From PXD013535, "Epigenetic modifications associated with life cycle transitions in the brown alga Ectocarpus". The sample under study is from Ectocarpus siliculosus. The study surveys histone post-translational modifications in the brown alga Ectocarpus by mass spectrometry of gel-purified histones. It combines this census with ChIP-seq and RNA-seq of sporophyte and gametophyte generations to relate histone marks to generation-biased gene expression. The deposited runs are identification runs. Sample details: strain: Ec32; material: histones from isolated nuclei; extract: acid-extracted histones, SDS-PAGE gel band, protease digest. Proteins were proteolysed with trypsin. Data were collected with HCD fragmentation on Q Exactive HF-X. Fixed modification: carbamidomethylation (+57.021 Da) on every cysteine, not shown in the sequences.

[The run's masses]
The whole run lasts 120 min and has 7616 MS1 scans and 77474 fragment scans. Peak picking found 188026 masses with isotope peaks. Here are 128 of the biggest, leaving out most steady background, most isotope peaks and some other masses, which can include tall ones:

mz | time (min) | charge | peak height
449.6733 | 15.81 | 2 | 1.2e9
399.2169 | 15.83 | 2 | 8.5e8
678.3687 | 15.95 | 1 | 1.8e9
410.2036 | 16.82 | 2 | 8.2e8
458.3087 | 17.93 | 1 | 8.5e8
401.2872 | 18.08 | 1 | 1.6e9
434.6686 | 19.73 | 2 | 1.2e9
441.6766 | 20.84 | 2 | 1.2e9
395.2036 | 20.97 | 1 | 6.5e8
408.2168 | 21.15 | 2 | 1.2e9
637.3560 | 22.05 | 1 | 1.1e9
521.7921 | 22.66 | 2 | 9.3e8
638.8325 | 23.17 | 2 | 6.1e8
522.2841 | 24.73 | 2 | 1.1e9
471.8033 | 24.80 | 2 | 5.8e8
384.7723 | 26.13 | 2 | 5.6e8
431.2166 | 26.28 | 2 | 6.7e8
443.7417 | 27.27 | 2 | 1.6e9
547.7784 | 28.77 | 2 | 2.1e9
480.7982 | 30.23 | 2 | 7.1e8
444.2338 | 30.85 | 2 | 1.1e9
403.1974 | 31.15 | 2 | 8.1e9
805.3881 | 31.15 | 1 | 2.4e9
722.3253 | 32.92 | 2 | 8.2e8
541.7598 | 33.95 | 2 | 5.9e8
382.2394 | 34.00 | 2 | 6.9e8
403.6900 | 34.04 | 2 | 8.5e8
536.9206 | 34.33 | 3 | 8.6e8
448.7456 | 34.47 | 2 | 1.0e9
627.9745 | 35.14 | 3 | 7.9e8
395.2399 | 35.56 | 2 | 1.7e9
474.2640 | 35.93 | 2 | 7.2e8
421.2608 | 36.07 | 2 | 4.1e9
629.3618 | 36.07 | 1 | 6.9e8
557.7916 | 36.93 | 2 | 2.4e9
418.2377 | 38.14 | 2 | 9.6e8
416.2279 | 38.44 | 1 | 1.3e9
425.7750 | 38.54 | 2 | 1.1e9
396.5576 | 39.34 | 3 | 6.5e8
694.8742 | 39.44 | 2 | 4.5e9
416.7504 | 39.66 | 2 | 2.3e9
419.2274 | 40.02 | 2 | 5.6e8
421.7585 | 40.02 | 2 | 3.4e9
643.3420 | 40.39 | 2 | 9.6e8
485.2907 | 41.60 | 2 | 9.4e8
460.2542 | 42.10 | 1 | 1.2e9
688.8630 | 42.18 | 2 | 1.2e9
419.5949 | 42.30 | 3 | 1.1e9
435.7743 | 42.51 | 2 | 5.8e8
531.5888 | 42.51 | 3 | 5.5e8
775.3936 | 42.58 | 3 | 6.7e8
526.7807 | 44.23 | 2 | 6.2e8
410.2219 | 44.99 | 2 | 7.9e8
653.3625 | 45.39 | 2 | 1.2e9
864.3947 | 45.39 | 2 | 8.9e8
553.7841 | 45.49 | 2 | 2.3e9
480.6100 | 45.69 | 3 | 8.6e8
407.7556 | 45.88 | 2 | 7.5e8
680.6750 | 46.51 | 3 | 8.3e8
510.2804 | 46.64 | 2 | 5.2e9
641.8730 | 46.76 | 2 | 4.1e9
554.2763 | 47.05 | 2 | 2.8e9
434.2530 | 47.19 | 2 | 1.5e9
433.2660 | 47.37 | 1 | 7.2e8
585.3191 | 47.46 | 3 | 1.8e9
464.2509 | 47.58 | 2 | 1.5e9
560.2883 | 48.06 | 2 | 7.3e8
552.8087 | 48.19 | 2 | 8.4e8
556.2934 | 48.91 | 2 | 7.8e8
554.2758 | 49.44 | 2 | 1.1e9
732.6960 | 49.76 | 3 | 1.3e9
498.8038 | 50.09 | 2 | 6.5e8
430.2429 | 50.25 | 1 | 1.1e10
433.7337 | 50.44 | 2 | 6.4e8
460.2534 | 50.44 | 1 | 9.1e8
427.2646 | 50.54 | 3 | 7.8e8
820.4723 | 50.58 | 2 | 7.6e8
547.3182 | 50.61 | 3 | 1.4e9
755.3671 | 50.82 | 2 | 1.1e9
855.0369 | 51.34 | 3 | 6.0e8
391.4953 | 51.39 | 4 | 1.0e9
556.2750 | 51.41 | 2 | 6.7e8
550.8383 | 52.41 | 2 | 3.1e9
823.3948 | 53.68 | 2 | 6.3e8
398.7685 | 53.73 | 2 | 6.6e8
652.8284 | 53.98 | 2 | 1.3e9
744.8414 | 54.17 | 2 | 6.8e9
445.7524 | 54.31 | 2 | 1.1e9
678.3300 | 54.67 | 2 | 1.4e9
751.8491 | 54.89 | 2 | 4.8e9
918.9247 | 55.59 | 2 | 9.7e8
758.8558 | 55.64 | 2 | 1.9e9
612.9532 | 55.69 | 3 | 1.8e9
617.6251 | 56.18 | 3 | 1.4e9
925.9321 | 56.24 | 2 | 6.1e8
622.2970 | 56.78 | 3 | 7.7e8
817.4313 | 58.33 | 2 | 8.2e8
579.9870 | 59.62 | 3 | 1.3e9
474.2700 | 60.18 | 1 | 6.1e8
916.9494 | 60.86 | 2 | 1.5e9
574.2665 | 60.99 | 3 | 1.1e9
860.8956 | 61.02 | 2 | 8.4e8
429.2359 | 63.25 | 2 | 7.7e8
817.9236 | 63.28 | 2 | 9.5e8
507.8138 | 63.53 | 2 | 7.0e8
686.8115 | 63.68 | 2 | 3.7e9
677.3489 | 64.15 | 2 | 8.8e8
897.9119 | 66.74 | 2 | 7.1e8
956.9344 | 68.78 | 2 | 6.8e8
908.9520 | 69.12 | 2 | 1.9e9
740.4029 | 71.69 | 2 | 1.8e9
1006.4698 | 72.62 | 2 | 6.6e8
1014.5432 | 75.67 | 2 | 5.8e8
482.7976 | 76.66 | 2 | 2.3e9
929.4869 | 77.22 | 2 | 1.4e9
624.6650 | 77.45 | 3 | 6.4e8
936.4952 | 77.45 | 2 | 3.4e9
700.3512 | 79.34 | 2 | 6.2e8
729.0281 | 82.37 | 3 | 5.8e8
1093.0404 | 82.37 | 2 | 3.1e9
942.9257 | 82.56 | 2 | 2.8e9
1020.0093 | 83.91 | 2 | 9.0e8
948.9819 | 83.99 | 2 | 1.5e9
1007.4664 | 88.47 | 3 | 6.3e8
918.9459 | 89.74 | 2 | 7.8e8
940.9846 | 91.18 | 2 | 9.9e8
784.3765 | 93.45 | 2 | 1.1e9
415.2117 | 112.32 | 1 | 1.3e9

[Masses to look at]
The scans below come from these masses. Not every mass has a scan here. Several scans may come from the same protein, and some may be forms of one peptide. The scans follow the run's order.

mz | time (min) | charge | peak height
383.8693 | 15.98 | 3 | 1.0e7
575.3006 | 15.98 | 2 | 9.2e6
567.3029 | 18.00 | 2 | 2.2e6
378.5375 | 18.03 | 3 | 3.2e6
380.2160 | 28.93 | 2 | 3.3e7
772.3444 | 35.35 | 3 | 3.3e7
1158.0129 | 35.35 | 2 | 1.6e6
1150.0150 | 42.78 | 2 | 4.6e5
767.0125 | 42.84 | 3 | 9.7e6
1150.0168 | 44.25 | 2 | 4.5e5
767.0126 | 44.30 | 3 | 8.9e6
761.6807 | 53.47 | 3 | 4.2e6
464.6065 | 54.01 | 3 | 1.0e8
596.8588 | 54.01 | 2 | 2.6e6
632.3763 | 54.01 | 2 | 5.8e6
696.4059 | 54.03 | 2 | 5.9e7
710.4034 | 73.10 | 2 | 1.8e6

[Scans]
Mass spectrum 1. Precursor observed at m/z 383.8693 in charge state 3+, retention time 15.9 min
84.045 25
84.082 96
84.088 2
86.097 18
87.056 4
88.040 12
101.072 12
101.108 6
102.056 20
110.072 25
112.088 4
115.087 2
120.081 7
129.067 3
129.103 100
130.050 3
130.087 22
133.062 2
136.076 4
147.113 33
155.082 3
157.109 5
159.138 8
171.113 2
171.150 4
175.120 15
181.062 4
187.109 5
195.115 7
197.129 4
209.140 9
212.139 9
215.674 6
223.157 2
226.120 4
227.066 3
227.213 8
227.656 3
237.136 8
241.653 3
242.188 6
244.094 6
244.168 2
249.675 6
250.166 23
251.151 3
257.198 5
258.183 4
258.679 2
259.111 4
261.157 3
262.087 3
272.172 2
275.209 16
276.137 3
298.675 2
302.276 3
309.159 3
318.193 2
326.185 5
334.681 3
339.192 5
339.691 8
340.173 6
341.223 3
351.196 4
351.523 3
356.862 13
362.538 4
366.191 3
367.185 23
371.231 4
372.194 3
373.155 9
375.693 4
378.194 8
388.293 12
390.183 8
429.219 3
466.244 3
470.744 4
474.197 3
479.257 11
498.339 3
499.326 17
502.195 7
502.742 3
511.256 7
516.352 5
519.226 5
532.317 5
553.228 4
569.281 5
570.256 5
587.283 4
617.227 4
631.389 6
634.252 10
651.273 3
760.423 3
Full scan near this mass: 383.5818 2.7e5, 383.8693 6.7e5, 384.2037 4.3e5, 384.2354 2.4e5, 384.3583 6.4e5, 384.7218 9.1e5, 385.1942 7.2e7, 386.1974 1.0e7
Likeliest peptide: KM(+15.99)NEDQLKK - confident, 99%
Peak assignments:
m/z 84.045: Imm-E-H2O
m/z 84.082: Imm-K-NH3
m/z 86.097: Imm-L/I
m/z 87.056: Imm-N
m/z 88.040: Imm-D
m/z 101.072: Imm-Q
m/z 101.108: a1
m/z 102.056: Imm-E
m/z 129.103: y1-H2O
m/z 130.087: y1-NH3
m/z 147.113: y1
m/z 212.139: b2-CH4SO
m/z 250.166: y4-NH3++
m/z 257.198: y2-H2O
m/z 258.183: y2-NH3
m/z 258.679: y4++
m/z 259.111: b2-NH3
m/z 275.209: y2
m/z 276.137: b2
m/z 326.185: b3-CH4SO
m/z 362.538: precursor-CH4SO+++
m/z 373.155: b3-NH3
m/z 378.194: precursor-NH3+++
m/z 388.293: y3
m/z 390.183: b3
m/z 429.219: y7-NH3++
m/z 479.257: y8-CH4SO++
m/z 498.339: y4-H2O
m/z 499.326: y4-NH3
m/z 502.195: b4-NH3
m/z 502.742: y8-NH3++
m/z 511.256: y8++
m/z 516.352: y4
m/z 519.226: b4
m/z 570.256: b5-CH4SO
m/z 617.227: b5-NH3
m/z 634.252: b5
m/z 760.423: y6

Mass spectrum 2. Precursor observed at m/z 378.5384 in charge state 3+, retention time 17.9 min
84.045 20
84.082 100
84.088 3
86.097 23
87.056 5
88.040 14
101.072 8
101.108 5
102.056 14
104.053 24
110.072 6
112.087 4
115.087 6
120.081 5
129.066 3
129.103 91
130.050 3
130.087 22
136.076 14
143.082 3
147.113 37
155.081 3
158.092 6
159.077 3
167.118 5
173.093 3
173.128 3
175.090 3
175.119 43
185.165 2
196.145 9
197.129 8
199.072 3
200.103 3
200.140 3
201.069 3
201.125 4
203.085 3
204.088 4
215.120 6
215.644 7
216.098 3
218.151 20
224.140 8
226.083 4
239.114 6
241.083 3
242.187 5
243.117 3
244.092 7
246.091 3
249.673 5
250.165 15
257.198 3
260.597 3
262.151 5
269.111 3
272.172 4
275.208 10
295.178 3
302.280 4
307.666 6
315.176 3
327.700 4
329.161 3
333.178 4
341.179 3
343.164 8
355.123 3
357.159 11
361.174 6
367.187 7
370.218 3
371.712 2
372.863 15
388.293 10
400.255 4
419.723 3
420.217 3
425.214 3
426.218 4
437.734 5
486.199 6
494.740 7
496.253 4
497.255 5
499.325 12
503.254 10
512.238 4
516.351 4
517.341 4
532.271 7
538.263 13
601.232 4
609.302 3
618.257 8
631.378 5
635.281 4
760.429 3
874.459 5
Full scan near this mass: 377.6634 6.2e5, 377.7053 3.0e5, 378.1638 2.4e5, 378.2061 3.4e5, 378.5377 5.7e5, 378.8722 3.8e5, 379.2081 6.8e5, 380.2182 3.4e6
Relative to scan 1, this peptide measures about 15.99 Da lighter. Shared peaks include scan 1's y1, y2, y3, y4 and y6. Shifted by that mass, divided by the ion's charge: that scan's b5 to 618.257, y8++ to 503.254.
Likeliest peptide: KMNEDQLKK - confident, 99%
Peak assignments:
m/z 84.045: Imm-E-H2O
m/z 84.082: Imm-K-NH3
m/z 86.097: Imm-L/I
m/z 87.056: Imm-N
m/z 88.040: Imm-D
m/z 101.072: Imm-Q
m/z 101.108: a1
m/z 102.056: Imm-E
m/z 104.053: Imm-M
m/z 129.103: y1-H2O
m/z 130.087: y1-NH3
m/z 147.113: y1
m/z 243.117: b2-NH3
m/z 250.165: y4-NH3++
m/z 257.198: y2-H2O
m/z 275.208: y2
m/z 357.159: b3-NH3
m/z 371.712: y6-H2O++
m/z 372.863: precursor-NH3+++
m/z 388.293: y3
m/z 437.734: y7++
m/z 486.199: b4-NH3
m/z 494.740: y8-NH3++
m/z 499.325: y4-NH3
m/z 503.254: y8++
m/z 516.351: y4
m/z 601.232: b5-NH3
m/z 618.257: b5
m/z 631.378: y5
m/z 760.429: y6
m/z 874.459: y7

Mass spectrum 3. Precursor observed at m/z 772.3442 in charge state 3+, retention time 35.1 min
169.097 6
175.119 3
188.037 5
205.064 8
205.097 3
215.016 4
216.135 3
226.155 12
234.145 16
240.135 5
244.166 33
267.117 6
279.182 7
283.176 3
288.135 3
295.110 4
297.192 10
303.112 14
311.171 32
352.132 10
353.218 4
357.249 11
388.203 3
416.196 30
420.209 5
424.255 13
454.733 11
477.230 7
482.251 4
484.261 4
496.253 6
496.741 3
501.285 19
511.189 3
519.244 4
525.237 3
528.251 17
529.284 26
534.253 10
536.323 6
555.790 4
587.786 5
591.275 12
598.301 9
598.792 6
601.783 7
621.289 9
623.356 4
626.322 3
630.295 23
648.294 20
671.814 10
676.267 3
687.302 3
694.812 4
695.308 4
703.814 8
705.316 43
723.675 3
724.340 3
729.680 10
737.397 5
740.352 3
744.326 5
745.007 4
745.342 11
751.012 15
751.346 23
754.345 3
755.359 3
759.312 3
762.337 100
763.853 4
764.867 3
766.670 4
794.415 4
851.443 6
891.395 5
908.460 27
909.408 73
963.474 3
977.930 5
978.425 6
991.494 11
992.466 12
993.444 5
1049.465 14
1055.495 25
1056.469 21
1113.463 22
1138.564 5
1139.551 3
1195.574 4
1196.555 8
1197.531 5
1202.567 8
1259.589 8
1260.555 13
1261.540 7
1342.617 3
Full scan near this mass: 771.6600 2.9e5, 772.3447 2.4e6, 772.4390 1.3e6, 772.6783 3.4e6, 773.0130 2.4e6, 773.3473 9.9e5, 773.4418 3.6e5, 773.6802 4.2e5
Likeliest peptide: KPAPAASGGGGGM(+15.99)FGM(+15.99)FGGGGGGGESK - confident, 99%
Peak assignments:
m/z 169.097: int PA
m/z 205.064: int GM(+15.99)
m/z 205.097: int FG
m/z 216.135: y2-H2O
m/z 226.155: b2
m/z 234.145: y2
m/z 240.135: int APA
m/z 267.117: int M(+15.99)F-CO
m/z 279.182: b3-H2O
m/z 295.110: int M(+15.99)F
m/z 297.192: b3
m/z 311.171: int APAA
m/z 352.132: int GM(+15.99)F
m/z 420.209: y4
m/z 454.733: b12++
m/z 477.230: y5
m/z 519.244: b13-H2O++
m/z 528.251: b13++
m/z 534.253: y6
m/z 536.323: b6
m/z 591.275: y7
m/z 601.783: b14++
m/z 621.289: b15-H2O++
m/z 623.356: b7
m/z 630.295: b15++
m/z 648.294: y8
m/z 687.302: y9-H2O
m/z 694.812: b16-H2O++
m/z 695.308: b16-NH3++
m/z 703.814: b16++
m/z 705.316: y9
m/z 737.397: b9
m/z 744.326: y10-H2O
m/z 751.012: precursor-CH4SO+++
m/z 751.346: precursor-CH4SO+++ isotope
m/z 762.337: y10
m/z 766.670: precursor-NH3+++
m/z 794.415: b10
m/z 851.443: b11
m/z 891.395: b21++
m/z 908.460: b12
m/z 909.408: y11
m/z 991.494: b13-CH4SO
m/z 1049.465: y13-CH4SO
m/z 1055.495: b13
m/z 1113.463: y13
m/z 1138.564: b14-CH4SO
m/z 1202.567: b14
m/z 1259.589: b15
m/z 1342.617: b16-CH4SO

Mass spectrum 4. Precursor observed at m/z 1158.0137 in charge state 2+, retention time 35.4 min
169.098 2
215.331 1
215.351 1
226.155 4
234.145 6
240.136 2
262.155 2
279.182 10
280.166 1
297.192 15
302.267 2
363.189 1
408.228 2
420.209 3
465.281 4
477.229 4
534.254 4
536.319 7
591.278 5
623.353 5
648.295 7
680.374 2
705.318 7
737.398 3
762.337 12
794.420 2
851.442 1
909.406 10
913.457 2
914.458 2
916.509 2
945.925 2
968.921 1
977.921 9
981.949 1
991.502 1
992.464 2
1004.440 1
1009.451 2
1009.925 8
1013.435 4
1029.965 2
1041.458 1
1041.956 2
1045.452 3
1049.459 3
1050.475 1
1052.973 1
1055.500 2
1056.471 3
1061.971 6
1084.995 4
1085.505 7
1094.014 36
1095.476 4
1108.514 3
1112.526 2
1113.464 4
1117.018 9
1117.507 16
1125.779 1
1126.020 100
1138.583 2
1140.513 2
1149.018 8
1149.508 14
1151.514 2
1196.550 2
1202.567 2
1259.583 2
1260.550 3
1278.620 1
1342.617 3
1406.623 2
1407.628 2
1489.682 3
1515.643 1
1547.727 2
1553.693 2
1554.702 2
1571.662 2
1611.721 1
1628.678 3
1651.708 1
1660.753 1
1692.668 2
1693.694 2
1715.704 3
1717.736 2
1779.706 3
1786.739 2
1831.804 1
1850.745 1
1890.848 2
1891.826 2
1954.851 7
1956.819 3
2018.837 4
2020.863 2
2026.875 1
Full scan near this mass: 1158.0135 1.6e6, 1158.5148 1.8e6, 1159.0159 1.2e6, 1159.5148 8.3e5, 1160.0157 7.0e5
Same neutral mass as scan 3, at another charge and at about the same time. The peaks in common include scan 3's y5, y6, y7, y8, y9, y10, y11 and y13.
Likeliest peptide: KPAPAASGGGGGM(+15.99)FGM(+15.99)FGGGGGGGESK - confident, 99%
Peak assignments:
m/z 226.155: b2
m/z 234.145: y2
m/z 240.136: int APA
m/z 279.182: b3-H2O
m/z 280.166: b3-NH3
m/z 297.192: b3
m/z 363.189: y3
m/z 408.228: int PAPAA
m/z 420.209: y4
m/z 465.281: b5
m/z 477.229: y5
m/z 534.254: y6
m/z 536.319: b6
m/z 591.278: y7
m/z 623.353: b7
m/z 648.295: y8
m/z 680.374: b8
m/z 705.318: y9
m/z 737.398: b9
m/z 762.337: y10
m/z 794.420: b10
m/z 851.442: b11
m/z 909.406: y11
m/z 977.921: y24-CH4SO++
m/z 991.502: b13-CH4SO
m/z 1009.925: y24++
m/z 1013.435: y25-CH4SO++
m/z 1041.458: b25++
m/z 1041.956: b25++ isotope
m/z 1045.452: y25++
m/z 1055.500: b13
m/z 1113.464: y13
m/z 1126.020: precursor-CH4SO++
m/z 1149.018: precursor-H2O++
m/z 1149.508: precursor-NH3++
m/z 1202.567: b14
m/z 1259.583: b15
m/z 1260.550: y14
m/z 1342.617: b16-CH4SO
m/z 1406.623: b16
m/z 1407.628: b16 isotope
m/z 1553.693: b17
m/z 1554.702: b17 isotope
m/z 1571.662: y19-CH4SO
m/z 1628.678: y20-CH4SO
m/z 1660.753: b20-CH4SO
m/z 1692.668: y20
m/z 1715.704: y21-CH4SO
m/z 1779.706: y21
m/z 1786.739: y22-CH4SO
m/z 1850.745: y22
m/z 1954.851: y24-CH4SO
m/z 2018.837: y24

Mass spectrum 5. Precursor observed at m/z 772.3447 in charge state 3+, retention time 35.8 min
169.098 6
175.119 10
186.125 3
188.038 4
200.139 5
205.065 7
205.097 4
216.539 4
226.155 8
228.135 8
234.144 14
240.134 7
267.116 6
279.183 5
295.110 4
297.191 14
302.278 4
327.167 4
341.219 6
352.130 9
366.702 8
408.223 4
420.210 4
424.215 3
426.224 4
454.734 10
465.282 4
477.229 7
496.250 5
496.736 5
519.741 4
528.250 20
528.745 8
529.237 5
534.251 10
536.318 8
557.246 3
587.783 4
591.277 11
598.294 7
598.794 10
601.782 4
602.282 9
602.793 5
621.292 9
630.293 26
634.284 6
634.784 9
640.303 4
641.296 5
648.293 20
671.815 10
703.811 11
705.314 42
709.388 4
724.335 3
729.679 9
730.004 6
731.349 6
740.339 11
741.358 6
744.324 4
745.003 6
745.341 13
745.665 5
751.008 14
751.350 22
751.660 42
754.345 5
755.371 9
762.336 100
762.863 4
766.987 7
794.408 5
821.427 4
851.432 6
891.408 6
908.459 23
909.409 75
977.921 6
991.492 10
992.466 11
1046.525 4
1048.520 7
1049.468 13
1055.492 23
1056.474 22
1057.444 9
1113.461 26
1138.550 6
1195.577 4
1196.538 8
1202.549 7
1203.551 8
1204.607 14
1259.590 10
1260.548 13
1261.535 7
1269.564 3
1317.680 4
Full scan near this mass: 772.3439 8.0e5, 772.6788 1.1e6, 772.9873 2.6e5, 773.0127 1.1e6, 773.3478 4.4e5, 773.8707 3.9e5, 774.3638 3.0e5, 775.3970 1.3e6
Same neutral mass as scan 4, in a different charge state and at about the same time. Recurring here: scan 4's y6, y7, y8, y9, y10, y11, y13 and y14.
Likeliest peptide: KPAPAASGGGGGM(+15.99)FGM(+15.99)FGGGGGGGESK - confident, 99%
Peak assignments:
m/z 169.098: int PA
m/z 205.065: int GM(+15.99)
m/z 205.097: int FG
m/z 226.155: b2
m/z 234.144: y2
m/z 240.134: int APA
m/z 267.116: int M(+15.99)F-CO
m/z 279.183: b3-H2O
m/z 295.110: int M(+15.99)F
m/z 297.191: b3
m/z 327.167: int PAAS
m/z 352.130: int GM(+15.99)F
m/z 408.223: int PAPAA
m/z 420.210: y4
m/z 426.224: b11++
m/z 454.734: b12++
m/z 465.282: b5
m/z 477.229: y5
m/z 519.741: b13-NH3++
m/z 528.250: b13++
m/z 534.251: y6
m/z 536.318: b6
m/z 591.277: y7
m/z 601.782: b14++
m/z 621.292: b15-H2O++
m/z 630.293: b15++
m/z 648.293: y8
m/z 703.811: b16++
m/z 705.314: y9
m/z 744.324: y10-H2O
m/z 751.008: precursor-CH4SO+++
m/z 762.336: y10
m/z 794.408: b10
m/z 851.432: b11
m/z 908.459: b12
m/z 909.409: y11
m/z 991.492: b13-CH4SO
m/z 1049.468: y13-CH4SO
m/z 1055.492: b13
m/z 1113.461: y13
m/z 1195.577: b15-CH4SO
m/z 1196.538: y14-CH4SO
m/z 1202.549: b14
m/z 1203.551: b14 isotope
m/z 1259.590: b15
m/z 1260.548: y14

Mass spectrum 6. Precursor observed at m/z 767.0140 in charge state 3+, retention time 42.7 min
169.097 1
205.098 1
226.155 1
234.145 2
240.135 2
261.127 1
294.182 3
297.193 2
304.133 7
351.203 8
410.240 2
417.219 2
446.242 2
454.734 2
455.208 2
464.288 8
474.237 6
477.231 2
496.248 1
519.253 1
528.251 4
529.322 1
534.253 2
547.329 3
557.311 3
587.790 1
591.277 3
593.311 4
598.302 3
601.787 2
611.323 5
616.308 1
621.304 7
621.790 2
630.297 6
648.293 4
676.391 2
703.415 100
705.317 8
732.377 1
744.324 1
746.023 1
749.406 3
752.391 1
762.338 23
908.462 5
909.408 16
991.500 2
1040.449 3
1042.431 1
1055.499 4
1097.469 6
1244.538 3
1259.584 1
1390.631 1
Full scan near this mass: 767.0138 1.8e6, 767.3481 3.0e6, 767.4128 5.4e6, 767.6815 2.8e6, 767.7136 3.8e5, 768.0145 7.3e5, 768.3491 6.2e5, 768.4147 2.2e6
Against scan 3, this peptide measures about 15.99 Da lighter. Recurring here: scan 3's y2, y5, y6, y7, y8, y9, y10 and y11. Shifted by that mass: scan 3's y13 to 1097.469.
Likeliest peptide: KPAPAASGGGGGM(+15.99)FGMFGGGGGGGESK - confident, 99%
Peak assignments:
m/z 226.155: b2
m/z 234.145: y2
m/z 240.135: int APA
m/z 297.193: b3
m/z 417.219: b11-H2O++
m/z 454.734: b12++
m/z 455.208: y11++
m/z 477.231: y5
m/z 528.251: b13++
m/z 534.253: y6
m/z 591.277: y7
m/z 601.787: b14++
m/z 630.297: b15++
m/z 648.293: y8
m/z 705.317: y9
m/z 744.324: y10-H2O
m/z 762.338: y10
m/z 908.462: b12
m/z 909.408: y11
m/z 991.500: b13-CH4SO
m/z 1040.449: y12
m/z 1055.499: b13
m/z 1097.469: y13
m/z 1244.538: y14
m/z 1259.584: b15
m/z 1390.631: b16

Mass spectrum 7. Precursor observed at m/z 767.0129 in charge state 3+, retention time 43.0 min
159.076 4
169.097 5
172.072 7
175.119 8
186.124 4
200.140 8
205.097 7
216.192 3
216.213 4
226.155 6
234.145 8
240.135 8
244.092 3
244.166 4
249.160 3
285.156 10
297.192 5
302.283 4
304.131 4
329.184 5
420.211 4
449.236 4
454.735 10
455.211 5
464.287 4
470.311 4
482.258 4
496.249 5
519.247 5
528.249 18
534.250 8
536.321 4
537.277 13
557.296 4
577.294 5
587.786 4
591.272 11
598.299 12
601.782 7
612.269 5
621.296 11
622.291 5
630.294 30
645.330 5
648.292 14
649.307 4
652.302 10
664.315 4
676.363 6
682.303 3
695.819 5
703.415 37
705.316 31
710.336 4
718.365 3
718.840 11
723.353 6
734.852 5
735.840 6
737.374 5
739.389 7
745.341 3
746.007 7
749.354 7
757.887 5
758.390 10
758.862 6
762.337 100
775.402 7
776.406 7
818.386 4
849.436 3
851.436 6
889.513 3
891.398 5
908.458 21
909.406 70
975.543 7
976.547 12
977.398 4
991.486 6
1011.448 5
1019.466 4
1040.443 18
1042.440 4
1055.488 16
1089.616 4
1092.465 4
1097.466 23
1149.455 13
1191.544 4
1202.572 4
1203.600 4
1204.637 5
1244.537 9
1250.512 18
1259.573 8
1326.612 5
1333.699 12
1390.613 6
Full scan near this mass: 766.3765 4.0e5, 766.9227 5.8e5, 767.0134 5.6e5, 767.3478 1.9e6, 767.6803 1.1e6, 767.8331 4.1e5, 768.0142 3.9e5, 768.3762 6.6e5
Same precursor as scan 6 and at about the same time. The peaks in common include that scan's y8, y9, y10, y11, y11++, y12, y13 and y14.
Likeliest peptide: KPAPAASGGGGGM(+15.99)FGMFGGGGGGGESK - confident, 99%
Peak assignments:
m/z 159.076: int AS
m/z 169.097: int PA
m/z 172.072: int GGG
m/z 205.097: int FG
m/z 226.155: b2
m/z 234.145: y2
m/z 240.135: int APA
m/z 244.092: int GGE
m/z 297.192: b3
m/z 420.211: y4
m/z 454.735: b12++
m/z 455.211: y11++
m/z 519.247: b13-H2O++
m/z 528.249: b13++
m/z 534.250: y6
m/z 536.321: b6
m/z 591.272: y7
m/z 601.782: b14++
m/z 621.296: b15-H2O++
m/z 630.294: b15++
m/z 648.292: y8
m/z 695.819: b16++
m/z 705.316: y9
m/z 762.337: y10
m/z 776.406: b10-H2O
m/z 851.436: b11
m/z 891.398: y11-H2O
m/z 908.458: b12
m/z 909.406: y11
m/z 1040.443: y12
m/z 1055.488: b13
m/z 1097.466: y13
m/z 1202.572: b14
m/z 1244.537: y14
m/z 1259.573: b15
m/z 1390.613: b16

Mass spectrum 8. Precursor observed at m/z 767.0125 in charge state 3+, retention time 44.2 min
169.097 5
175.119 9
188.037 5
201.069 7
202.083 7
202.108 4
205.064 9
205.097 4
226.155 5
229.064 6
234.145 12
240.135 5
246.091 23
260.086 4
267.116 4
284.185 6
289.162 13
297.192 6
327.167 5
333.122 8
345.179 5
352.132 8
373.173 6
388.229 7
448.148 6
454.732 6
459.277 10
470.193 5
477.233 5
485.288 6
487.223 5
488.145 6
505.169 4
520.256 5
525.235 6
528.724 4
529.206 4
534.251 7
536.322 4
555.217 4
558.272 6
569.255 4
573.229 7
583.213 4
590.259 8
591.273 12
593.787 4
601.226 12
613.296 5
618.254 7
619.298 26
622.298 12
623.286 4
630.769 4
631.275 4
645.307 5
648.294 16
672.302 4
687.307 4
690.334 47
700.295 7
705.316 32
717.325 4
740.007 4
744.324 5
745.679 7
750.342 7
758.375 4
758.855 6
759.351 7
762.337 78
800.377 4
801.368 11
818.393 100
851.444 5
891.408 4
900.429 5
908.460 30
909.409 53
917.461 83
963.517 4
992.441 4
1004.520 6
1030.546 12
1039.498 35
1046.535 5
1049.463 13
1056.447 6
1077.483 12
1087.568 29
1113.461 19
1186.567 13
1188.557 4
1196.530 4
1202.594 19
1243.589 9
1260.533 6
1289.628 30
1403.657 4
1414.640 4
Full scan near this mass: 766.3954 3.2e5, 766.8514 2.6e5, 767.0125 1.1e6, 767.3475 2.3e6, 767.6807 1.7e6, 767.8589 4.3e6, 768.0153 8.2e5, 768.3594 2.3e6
Same precursor as scan 7. A modification may sit on another residue here, which would move the fragments between the two sites. Recurring here: scan 7's b12++, y2, y6, y7, y8, y9, y10 and y11.
Likeliest peptide: KPAPAASGGGGGMFGM(+15.99)FGGGGGGGESK - confident, 99%
Peak assignments:
m/z 202.083: int SGG
m/z 226.155: b2
m/z 234.145: y2
m/z 240.135: int APA
m/z 246.091: int GGM
m/z 297.192: b3
m/z 327.167: int PAAS
m/z 345.179: y3-H2O
m/z 352.132: int FGM(+15.99)
m/z 454.732: b12++
m/z 477.233: y5
m/z 520.256: b13++
m/z 528.724: y12++
m/z 534.251: y6
m/z 536.322: b6
m/z 591.273: y7
m/z 593.787: b14++
m/z 613.296: b15-H2O++
m/z 622.298: b15++
m/z 630.769: y14++
m/z 631.275: y14++ isotope
m/z 648.294: y8
m/z 687.307: y9-H2O
m/z 705.316: y9
m/z 744.324: y10-H2O
m/z 745.679: precursor-CH4SO+++
m/z 762.337: y10
m/z 851.444: b11
m/z 908.460: b12
m/z 909.409: y11
m/z 992.441: y12-CH4SO
m/z 1039.498: b13
m/z 1049.463: y13-CH4SO
m/z 1056.447: y12
m/z 1113.461: y13
m/z 1186.567: b14
m/z 1196.530: y14-CH4SO
m/z 1243.589: b15
m/z 1260.533: y14

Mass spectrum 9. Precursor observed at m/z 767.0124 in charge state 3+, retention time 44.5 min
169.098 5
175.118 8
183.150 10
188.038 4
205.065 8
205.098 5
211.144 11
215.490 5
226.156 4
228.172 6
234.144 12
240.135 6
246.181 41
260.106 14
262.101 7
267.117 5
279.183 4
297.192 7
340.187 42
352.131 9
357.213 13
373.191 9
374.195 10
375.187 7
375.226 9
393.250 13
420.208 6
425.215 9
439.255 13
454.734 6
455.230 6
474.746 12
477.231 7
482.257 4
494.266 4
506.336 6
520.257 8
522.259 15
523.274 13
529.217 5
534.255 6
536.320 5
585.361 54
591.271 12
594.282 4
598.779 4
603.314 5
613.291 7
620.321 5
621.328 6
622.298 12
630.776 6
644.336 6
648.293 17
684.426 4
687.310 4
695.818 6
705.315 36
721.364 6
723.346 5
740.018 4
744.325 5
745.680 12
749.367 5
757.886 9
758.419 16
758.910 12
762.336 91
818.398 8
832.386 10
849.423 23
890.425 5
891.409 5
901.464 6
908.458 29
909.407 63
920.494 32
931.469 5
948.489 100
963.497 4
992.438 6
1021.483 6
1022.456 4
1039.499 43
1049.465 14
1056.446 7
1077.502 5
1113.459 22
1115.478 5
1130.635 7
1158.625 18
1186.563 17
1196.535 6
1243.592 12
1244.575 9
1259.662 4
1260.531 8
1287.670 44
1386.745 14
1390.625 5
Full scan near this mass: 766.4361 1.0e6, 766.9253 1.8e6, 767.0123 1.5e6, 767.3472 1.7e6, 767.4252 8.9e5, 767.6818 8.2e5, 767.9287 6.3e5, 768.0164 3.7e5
Same precursor as scan 8 and at about the same time. Recurring here: that scan's y8, y9, y10, y11, y12, y13, y14 and y14++.
Likeliest peptide: KPAPAASGGGGGMFGM(+15.99)FGGGGGGGESK - confident, 99%
Peak assignments:
m/z 226.156: b2
m/z 234.144: y2
m/z 240.135: int APA
m/z 279.183: b3-H2O
m/z 297.192: b3
m/z 352.131: int FGM(+15.99)
m/z 420.208: y4
m/z 454.734: b12++
m/z 477.231: y5
m/z 520.257: b13++
m/z 534.255: y6
m/z 536.320: b6
m/z 591.271: y7
m/z 613.291: b15-H2O++
m/z 622.298: b15++
m/z 630.776: y14++
m/z 648.293: y8
m/z 687.310: y9-H2O
m/z 695.818: b16++
m/z 705.315: y9
m/z 744.325: y10-H2O
m/z 745.680: precursor-CH4SO+++
m/z 762.336: y10
m/z 908.458: b12
m/z 909.407: y11
m/z 992.438: y12-CH4SO
m/z 1021.483: b13-H2O
m/z 1039.499: b13
m/z 1049.465: y13-CH4SO
m/z 1056.446: y12
m/z 1113.459: y13
m/z 1186.563: b14
m/z 1196.535: y14-CH4SO
m/z 1243.592: b15
m/z 1260.531: y14
m/z 1390.625: b16

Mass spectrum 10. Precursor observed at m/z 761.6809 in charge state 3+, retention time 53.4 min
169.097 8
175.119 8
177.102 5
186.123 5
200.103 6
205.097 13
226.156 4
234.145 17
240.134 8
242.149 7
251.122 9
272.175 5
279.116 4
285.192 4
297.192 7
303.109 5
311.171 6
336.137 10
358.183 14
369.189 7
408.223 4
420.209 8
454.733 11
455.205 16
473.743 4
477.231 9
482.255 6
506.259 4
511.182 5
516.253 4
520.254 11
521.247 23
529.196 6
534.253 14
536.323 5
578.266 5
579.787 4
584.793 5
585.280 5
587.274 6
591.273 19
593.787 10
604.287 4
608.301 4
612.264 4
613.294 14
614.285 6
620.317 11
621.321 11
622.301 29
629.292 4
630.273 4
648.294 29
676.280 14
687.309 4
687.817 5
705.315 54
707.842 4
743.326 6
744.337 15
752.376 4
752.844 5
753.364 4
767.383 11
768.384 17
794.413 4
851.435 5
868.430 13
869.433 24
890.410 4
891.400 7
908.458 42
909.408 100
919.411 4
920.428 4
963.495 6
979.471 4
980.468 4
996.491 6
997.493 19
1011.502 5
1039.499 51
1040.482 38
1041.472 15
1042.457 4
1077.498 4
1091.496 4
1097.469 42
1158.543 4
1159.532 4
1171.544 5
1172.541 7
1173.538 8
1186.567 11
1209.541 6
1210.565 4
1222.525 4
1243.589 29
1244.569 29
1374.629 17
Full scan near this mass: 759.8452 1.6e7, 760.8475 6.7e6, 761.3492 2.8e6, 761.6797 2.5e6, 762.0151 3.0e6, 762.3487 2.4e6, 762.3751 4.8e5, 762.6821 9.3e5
Relative to scan 9, the neutral mass is about 15.99 Da lighter. The peaks in common include scan 9's y2, y4, y5, y6, y7, y8, y9 and y11. Shifted by that mass, divided by the ion's charge: scan 9's b16 to 1374.629, b16++ to 687.817, y13 to 1097.469.
Likeliest peptide: KPAPAASGGGGGMFGMFGGGGGGGESK - confident, 99%
Peak assignments:
m/z 169.097: int PA
m/z 177.102: int FG-CO
m/z 205.097: int FG
m/z 226.156: b2
m/z 234.145: y2
m/z 240.134: int APA
m/z 251.122: int MF-CO
m/z 279.116: int MF
m/z 297.192: b3
m/z 311.171: int APAA
m/z 336.137: int GMF
m/z 408.223: int PAPAA
m/z 420.209: y4
m/z 454.733: b12++
m/z 455.205: y11++
m/z 477.231: y5
m/z 520.254: b13++
m/z 534.253: y6
m/z 536.323: b6
m/z 585.280: b14-NH3++
m/z 591.273: y7
m/z 593.787: b14++
m/z 613.294: b15-H2O++
m/z 622.301: b15++
m/z 648.294: y8
m/z 687.309: y9-H2O
m/z 687.817: b16++
m/z 705.315: y9
m/z 752.844: b17-NH3++
m/z 794.413: b10
m/z 851.435: b11
m/z 891.400: y11-H2O
m/z 908.458: b12
m/z 909.408: y11
m/z 1011.502: a13
m/z 1039.499: b13
m/z 1097.469: y13
m/z 1186.567: b14
m/z 1243.589: b15
m/z 1374.629: b16

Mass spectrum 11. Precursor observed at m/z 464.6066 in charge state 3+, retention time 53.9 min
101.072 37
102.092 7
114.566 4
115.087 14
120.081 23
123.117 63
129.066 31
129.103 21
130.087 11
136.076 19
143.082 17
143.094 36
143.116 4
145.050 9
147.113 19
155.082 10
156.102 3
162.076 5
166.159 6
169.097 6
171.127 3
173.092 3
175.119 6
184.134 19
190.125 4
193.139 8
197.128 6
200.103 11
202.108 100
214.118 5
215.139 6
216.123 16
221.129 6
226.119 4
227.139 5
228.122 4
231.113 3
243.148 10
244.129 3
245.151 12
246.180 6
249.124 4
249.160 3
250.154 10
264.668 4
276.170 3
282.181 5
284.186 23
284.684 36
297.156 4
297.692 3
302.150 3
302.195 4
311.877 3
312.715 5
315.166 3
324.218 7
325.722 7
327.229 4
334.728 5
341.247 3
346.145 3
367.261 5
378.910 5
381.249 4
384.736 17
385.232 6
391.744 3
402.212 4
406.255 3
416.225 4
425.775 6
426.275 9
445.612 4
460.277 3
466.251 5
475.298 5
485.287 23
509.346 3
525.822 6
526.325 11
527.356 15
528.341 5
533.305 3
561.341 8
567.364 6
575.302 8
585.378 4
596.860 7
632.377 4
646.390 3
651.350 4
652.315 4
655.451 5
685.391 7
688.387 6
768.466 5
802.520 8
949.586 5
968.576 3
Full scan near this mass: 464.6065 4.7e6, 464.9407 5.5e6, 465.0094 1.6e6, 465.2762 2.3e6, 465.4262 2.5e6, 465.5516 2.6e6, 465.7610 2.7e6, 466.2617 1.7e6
Likeliest peptide: GAAAATFFKPALVK - confident, 99%
Peak assignments:
m/z 101.072: a2
m/z 120.081: Imm-F
m/z 129.066: b2
m/z 129.103: y1-H2O
m/z 130.087: y1-NH3
m/z 147.113: y1
m/z 200.103: b3
m/z 214.118: int AAA
m/z 226.119: int AAT-H2O
m/z 244.129: int AAT
m/z 246.180: y2
m/z 282.181: int PAL
m/z 315.166: int AAAT
m/z 381.249: int PALV
m/z 475.298: y8++
m/z 525.822: y9++
m/z 527.356: y5
m/z 561.341: y10++
m/z 596.860: y11++
m/z 632.377: y12++
m/z 655.451: y6
m/z 802.520: y7
m/z 949.586: y8

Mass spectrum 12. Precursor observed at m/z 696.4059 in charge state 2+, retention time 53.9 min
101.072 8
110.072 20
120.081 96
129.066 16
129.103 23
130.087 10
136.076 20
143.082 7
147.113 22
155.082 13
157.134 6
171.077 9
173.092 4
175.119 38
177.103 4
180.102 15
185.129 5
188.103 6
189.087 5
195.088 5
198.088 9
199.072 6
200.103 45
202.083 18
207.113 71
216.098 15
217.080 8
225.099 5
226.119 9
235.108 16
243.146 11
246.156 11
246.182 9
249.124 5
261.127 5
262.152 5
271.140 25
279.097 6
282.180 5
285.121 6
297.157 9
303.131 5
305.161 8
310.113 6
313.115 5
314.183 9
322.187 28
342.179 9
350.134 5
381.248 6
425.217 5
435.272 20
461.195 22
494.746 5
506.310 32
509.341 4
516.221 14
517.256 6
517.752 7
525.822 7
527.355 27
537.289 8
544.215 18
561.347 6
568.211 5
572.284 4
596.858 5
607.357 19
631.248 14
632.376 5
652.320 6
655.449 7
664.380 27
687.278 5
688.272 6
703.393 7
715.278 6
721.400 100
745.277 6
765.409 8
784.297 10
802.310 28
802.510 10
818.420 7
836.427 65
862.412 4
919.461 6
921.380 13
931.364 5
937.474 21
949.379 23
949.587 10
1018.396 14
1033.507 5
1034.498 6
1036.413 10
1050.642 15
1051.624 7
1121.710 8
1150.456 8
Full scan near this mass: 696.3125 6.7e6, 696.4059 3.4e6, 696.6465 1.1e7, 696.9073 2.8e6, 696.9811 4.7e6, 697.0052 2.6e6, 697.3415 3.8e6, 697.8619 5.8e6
Same neutral mass as scan 11, at another charge and at about the same time. Shared peaks include scan 11's y1, y2, y5, y6, y8, y9++, y11++ and y12++.
Likeliest peptide: GAAAATFFKPALVK - confident, 99%
Peak assignments:
m/z 101.072: a2
m/z 120.081: Imm-F
m/z 129.066: b2
m/z 129.103: y1-H2O
m/z 130.087: y1-NH3
m/z 147.113: y1
m/z 200.103: b3
m/z 243.146: a4
m/z 246.182: y2
m/z 271.140: b4
m/z 282.180: int PAL
m/z 314.183: a5
m/z 342.179: b5
m/z 381.248: int PALV
m/z 425.217: b6-H2O
m/z 525.822: y9++
m/z 527.355: y5
m/z 572.284: b7-H2O
m/z 596.858: y11++
m/z 632.376: y12++
m/z 655.449: y6
m/z 949.587: y8
m/z 1050.642: y9
Likely interfering peptide: SFDGHSGGGFSNTDGGTAIFR/3 at m/z 696.31, with y1 175.119, b2 235.108, y2 322.187, b3 350.134, y3 435.272, y4 506.310, b5 544.215, y5 607.357, b6 631.248, y6 664.380, b7 688.272, y7 721.400, b9 802.310, y8 836.427, y9 937.474, b10 949.379, b11 1036.413, b12 1150.456

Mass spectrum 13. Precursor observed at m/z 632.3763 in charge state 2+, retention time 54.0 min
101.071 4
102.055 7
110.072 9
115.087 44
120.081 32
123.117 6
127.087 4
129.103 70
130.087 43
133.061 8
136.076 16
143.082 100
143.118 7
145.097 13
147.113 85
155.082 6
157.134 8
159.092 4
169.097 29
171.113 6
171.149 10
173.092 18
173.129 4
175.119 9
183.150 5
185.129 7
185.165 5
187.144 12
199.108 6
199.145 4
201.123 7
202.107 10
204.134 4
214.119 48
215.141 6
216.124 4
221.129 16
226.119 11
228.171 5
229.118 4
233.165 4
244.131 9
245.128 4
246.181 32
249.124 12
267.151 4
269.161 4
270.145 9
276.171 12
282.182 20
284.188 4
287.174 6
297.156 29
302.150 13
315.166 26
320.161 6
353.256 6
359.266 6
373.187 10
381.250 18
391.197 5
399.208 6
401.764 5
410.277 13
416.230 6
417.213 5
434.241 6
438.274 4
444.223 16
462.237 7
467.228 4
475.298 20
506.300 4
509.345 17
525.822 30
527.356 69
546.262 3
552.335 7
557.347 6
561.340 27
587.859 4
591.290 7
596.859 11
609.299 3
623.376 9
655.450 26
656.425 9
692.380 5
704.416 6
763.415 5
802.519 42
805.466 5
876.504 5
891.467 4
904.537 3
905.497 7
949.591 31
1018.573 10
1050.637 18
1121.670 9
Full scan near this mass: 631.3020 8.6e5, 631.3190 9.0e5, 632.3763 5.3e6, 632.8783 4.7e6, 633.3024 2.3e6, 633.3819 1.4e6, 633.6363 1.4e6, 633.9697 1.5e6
Relative to scan 12, this peptide measures about 128.06 Da lighter. The two peak together, so the shorter may have broken off the longer in the ion source. Shared peaks include scan 12's y1, y2, y5, y6, y8, y9, y9++ and y11++. Shifted by that mass: scan 12's b4 to 143.082 (b2 here), b5 to 214.119 (b3 here).
Likeliest peptide: AAATFFKPALVK - confident, 99%
Peak assignments:
m/z 115.087: a2
m/z 120.081: Imm-F
m/z 129.103: y1-H2O
m/z 130.087: y1-NH3
m/z 143.082: b2
m/z 145.097: int AT-CO
m/z 147.113: y1
m/z 155.082: int AT-H2O
m/z 157.134: int AL-CO
m/z 169.097: int PA
m/z 173.092: int AT
m/z 185.129: int AL
m/z 214.119: b3
m/z 221.129: int TF-CO
m/z 226.119: int AAT-H2O
m/z 228.171: y2-H2O
m/z 244.131: int AAT
m/z 246.181: y2
m/z 249.124: int TF
m/z 276.171: int FK
m/z 282.182: int PAL
m/z 287.174: a4
m/z 297.156: b4-H2O
m/z 302.150: int ATF-H2O
m/z 315.166: b4
m/z 320.161: int ATF
m/z 359.266: y3
m/z 381.250: int PALV
m/z 391.197: int AATF
m/z 401.764: y7++
m/z 410.277: int KPAL
m/z 434.241: a5
m/z 444.223: b5-H2O
m/z 462.237: b5
m/z 467.228: int ATFF
m/z 475.298: y8++
m/z 525.822: y9++
m/z 527.356: y5
m/z 552.335: y10-H2O++
m/z 561.340: y10++
m/z 587.859: y11-H2O++
m/z 591.290: b6-H2O
m/z 596.859: y11++
m/z 609.299: b6
m/z 623.376: precursor-H2O++
m/z 655.450: y6
m/z 802.519: y7
m/z 905.497: b9
m/z 949.591: y8
m/z 1018.573: b10
m/z 1050.637: y9
m/z 1121.670: y10

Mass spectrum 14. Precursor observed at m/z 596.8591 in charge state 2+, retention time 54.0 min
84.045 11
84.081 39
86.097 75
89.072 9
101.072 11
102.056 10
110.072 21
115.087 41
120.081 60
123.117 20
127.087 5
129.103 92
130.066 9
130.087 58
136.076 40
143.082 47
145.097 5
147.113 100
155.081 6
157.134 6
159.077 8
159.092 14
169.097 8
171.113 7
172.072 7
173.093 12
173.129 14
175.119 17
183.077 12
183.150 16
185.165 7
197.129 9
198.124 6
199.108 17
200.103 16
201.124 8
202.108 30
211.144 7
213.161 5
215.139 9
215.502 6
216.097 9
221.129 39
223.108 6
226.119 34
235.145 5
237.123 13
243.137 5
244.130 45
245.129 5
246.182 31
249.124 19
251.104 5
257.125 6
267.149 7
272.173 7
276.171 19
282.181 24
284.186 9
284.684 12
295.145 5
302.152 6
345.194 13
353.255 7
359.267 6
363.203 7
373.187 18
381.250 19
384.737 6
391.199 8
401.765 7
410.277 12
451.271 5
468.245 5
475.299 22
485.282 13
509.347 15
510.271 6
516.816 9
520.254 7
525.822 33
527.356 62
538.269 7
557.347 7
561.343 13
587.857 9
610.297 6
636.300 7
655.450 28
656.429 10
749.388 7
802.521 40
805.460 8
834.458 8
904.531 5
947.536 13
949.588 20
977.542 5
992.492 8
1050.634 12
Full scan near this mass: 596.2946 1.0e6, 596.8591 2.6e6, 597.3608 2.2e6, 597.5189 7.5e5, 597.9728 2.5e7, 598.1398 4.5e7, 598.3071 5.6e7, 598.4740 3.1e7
Compared with scan 13, this peptide measures about 71.03 Da lighter. The two peak together, so the shorter may have broken off the longer in the ion source. Shared peaks include scan 13's y6, y7, y7++, y8, y8++, y9, y9++ and y10++. Moved by the same mass: scan 13's b4 to 244.130 (b3 here), b5 to 391.199 (b4 here), b6 to 538.269 (b5 here), b9 to 834.458 (b8 here), b10 to 947.536 (b9 here).
Likeliest peptide: AATFFKPALVK - confident, 99%
Peak assignments:
m/z 84.081: Imm-K-NH3
m/z 86.097: Imm-L/I
m/z 115.087: a2
m/z 120.081: Imm-F
m/z 129.103: y1-H2O
m/z 130.087: y1-NH3
m/z 143.082: b2
m/z 145.097: int AT-CO
m/z 147.113: y1
m/z 155.081: int AT-H2O
m/z 169.097: int PA
m/z 173.093: int AT
m/z 185.165: int LV-CO
m/z 213.161: int LV
m/z 221.129: int TF-CO
m/z 226.119: b3-H2O
m/z 244.130: b3
m/z 246.182: y2
m/z 249.124: int TF
m/z 267.149: int FF-CO
m/z 276.171: int FK
m/z 282.181: int PAL
m/z 295.145: int FF
m/z 359.267: y3
m/z 363.203: a4
m/z 373.187: b4-H2O
m/z 381.250: int PALV
m/z 391.199: b4
m/z 401.765: y7++
m/z 410.277: int KPAL
m/z 475.299: y8++
m/z 510.271: a5
m/z 516.816: y9-H2O++
m/z 520.254: b5-H2O
m/z 525.822: y9++
m/z 527.356: y5
m/z 538.269: b5
m/z 561.343: y10++
m/z 587.857: precursor-H2O++
m/z 655.450: y6
m/z 802.521: y7
m/z 834.458: b8
m/z 947.536: b9
m/z 949.588: y8
m/z 1050.634: y9

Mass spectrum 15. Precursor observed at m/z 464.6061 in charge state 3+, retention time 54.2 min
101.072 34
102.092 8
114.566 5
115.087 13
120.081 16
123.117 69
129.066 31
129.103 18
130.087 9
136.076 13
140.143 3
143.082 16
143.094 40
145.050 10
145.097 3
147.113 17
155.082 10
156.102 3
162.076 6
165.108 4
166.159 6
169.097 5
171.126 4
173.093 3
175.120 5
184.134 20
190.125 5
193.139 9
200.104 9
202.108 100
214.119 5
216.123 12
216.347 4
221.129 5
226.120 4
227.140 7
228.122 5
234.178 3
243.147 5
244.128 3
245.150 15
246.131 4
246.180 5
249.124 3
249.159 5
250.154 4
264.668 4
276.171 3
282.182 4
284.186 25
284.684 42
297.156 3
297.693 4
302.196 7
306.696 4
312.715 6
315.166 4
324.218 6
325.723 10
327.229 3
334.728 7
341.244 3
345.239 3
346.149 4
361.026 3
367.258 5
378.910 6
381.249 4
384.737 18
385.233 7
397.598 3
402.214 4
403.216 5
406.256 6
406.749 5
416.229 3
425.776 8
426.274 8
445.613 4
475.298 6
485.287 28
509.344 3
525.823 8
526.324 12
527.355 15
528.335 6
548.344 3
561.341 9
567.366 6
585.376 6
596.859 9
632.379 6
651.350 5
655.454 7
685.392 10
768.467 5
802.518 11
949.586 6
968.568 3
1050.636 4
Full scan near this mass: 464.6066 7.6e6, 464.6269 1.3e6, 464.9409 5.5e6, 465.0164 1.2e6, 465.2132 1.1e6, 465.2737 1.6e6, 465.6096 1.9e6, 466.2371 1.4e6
The same neutral mass as scan 12, in a different charge state and at about the same time. Recurring here: that scan's y2, y5, y6, y8, y9, y9++, y11++ and y12++.
Likeliest peptide: GAAAATFFKPALVK - confident, 99%
Peak assignments:
m/z 101.072: a2
m/z 120.081: Imm-F
m/z 129.066: b2
m/z 129.103: y1-H2O
m/z 130.087: y1-NH3
m/z 147.113: y1
m/z 200.104: b3
m/z 214.119: int AAA
m/z 226.120: int AAT-H2O
m/z 244.128: int AAT
m/z 246.180: y2
m/z 282.182: int PAL
m/z 315.166: int AAAT
m/z 381.249: int PALV
m/z 475.298: y8++
m/z 525.823: y9++
m/z 527.355: y5
m/z 561.341: y10++
m/z 596.859: y11++
m/z 632.379: y12++
m/z 655.454: y6
m/z 802.518: y7
m/z 949.586: y8
m/z 1050.636: y9

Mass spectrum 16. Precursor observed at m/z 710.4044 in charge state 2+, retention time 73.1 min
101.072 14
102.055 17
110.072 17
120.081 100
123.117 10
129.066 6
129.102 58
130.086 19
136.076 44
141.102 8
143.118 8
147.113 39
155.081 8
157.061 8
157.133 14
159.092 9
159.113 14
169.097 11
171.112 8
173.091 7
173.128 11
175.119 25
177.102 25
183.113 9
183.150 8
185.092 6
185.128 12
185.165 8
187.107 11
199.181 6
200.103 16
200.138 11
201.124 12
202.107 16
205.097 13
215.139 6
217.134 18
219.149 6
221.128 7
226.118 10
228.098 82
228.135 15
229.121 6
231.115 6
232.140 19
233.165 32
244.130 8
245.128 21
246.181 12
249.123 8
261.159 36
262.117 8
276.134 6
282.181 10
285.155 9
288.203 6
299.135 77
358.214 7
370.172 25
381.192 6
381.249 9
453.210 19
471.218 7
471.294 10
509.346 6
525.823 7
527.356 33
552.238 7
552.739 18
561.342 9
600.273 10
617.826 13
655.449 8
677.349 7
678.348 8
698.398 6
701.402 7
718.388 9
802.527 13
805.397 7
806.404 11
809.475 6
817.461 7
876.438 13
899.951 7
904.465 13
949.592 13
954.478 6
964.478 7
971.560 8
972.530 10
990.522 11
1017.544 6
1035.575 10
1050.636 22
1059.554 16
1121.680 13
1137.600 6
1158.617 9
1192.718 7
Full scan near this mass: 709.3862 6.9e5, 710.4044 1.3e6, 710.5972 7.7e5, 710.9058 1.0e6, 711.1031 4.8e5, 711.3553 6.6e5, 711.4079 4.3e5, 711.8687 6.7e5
Compared with scan 11, this peptide measures about 28.00 Da heavier. The peaks in common include that scan's y1, y2, y5, y6, y7, y8, y9++ and y10++. Shifted by that mass: that scan's b2 to 157.061, b3 to 228.098.
Likeliest peptide: (+27.99)-GAAAATFFKPALVK - fairly confident, 90%
Peak assignments:
m/z 120.081: Imm-F
m/z 129.066: a2
m/z 129.102: y1-H2O
m/z 130.086: y1-NH3
m/z 147.113: y1
m/z 157.061: b2
m/z 200.103: a3
m/z 226.118: int AAT-H2O
m/z 228.098: b3
m/z 244.130: int AAT
m/z 246.181: y2
m/z 282.181: int PAL
m/z 285.155: int AAAA
m/z 299.135: b4
m/z 370.172: b5
m/z 381.249: int PALV
m/z 453.210: b6-H2O
m/z 471.218: b6
m/z 525.823: y9++
m/z 527.356: y5
m/z 561.342: y10++
m/z 600.273: b7-H2O
m/z 655.449: y6
m/z 701.402: precursor-H2O++
m/z 802.527: y7
m/z 876.438: b9-NH3
m/z 949.592: y8
m/z 990.522: b10
m/z 1050.636: y9
m/z 1121.680: y10
m/z 1192.718: y11

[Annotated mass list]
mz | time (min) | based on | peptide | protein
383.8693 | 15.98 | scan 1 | KM(+15.99)NEDQLKK | Uncharacterized protein (D8LK88)
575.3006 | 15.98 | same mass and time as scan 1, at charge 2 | KM(+15.99)NEDQLKK | Uncharacterized protein (D8LK88)
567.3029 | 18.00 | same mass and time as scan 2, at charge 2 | KMNEDQLKK | Uncharacterized protein (D8LK88)
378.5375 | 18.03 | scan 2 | KMNEDQLKK | Uncharacterized protein (D8LK88)
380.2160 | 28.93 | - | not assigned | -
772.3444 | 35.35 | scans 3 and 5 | KPAPAASGGGGGM(+15.99)FGM(+15.99)FGGGGGGGESK | Uncharacterized protein (D8LK88)
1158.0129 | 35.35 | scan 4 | KPAPAASGGGGGM(+15.99)FGM(+15.99)FGGGGGGGESK | Uncharacterized protein (D8LK88)
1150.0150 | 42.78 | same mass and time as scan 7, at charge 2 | KPAPAASGGGGGM(+15.99)FGMFGGGGGGGESK | Uncharacterized protein (D8LK88)
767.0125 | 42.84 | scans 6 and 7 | KPAPAASGGGGGM(+15.99)FGMFGGGGGGGESK | Uncharacterized protein (D8LK88)
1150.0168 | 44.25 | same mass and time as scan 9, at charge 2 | KPAPAASGGGGGMFGM(+15.99)FGGGGGGGESK | Uncharacterized protein (D8LK88)
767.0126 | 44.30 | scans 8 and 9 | KPAPAASGGGGGMFGM(+15.99)FGGGGGGGESK | Uncharacterized protein (D8LK88)
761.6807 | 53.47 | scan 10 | KPAPAASGGGGGMFGMFGGGGGGGESK | Uncharacterized protein (D8LK88)
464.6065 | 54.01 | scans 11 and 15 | GAAAATFFKPALVK | Uncharacterized protein (D8LK88)
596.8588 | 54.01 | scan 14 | AATFFKPALVK | Uncharacterized protein (D8LK88)
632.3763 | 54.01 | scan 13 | AAATFFKPALVK | Uncharacterized protein (D8LK88)
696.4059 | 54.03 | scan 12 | GAAAATFFKPALVK | Uncharacterized protein (D8LK88)
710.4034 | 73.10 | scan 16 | (+27.99)-GAAAATFFKPALVK | Uncharacterized protein (D8LK88)

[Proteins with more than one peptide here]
- Scans 1, 2, 3, 4, 5, 6, 7, 8, 9, 10, 11, 12, 13, 14, 15 and 16: 5 peptides of Uncharacterized protein (Esi_0283_0013, D8LK88). These scans cover residues 775-801, 819-832 and 837-845 of its 902 residues.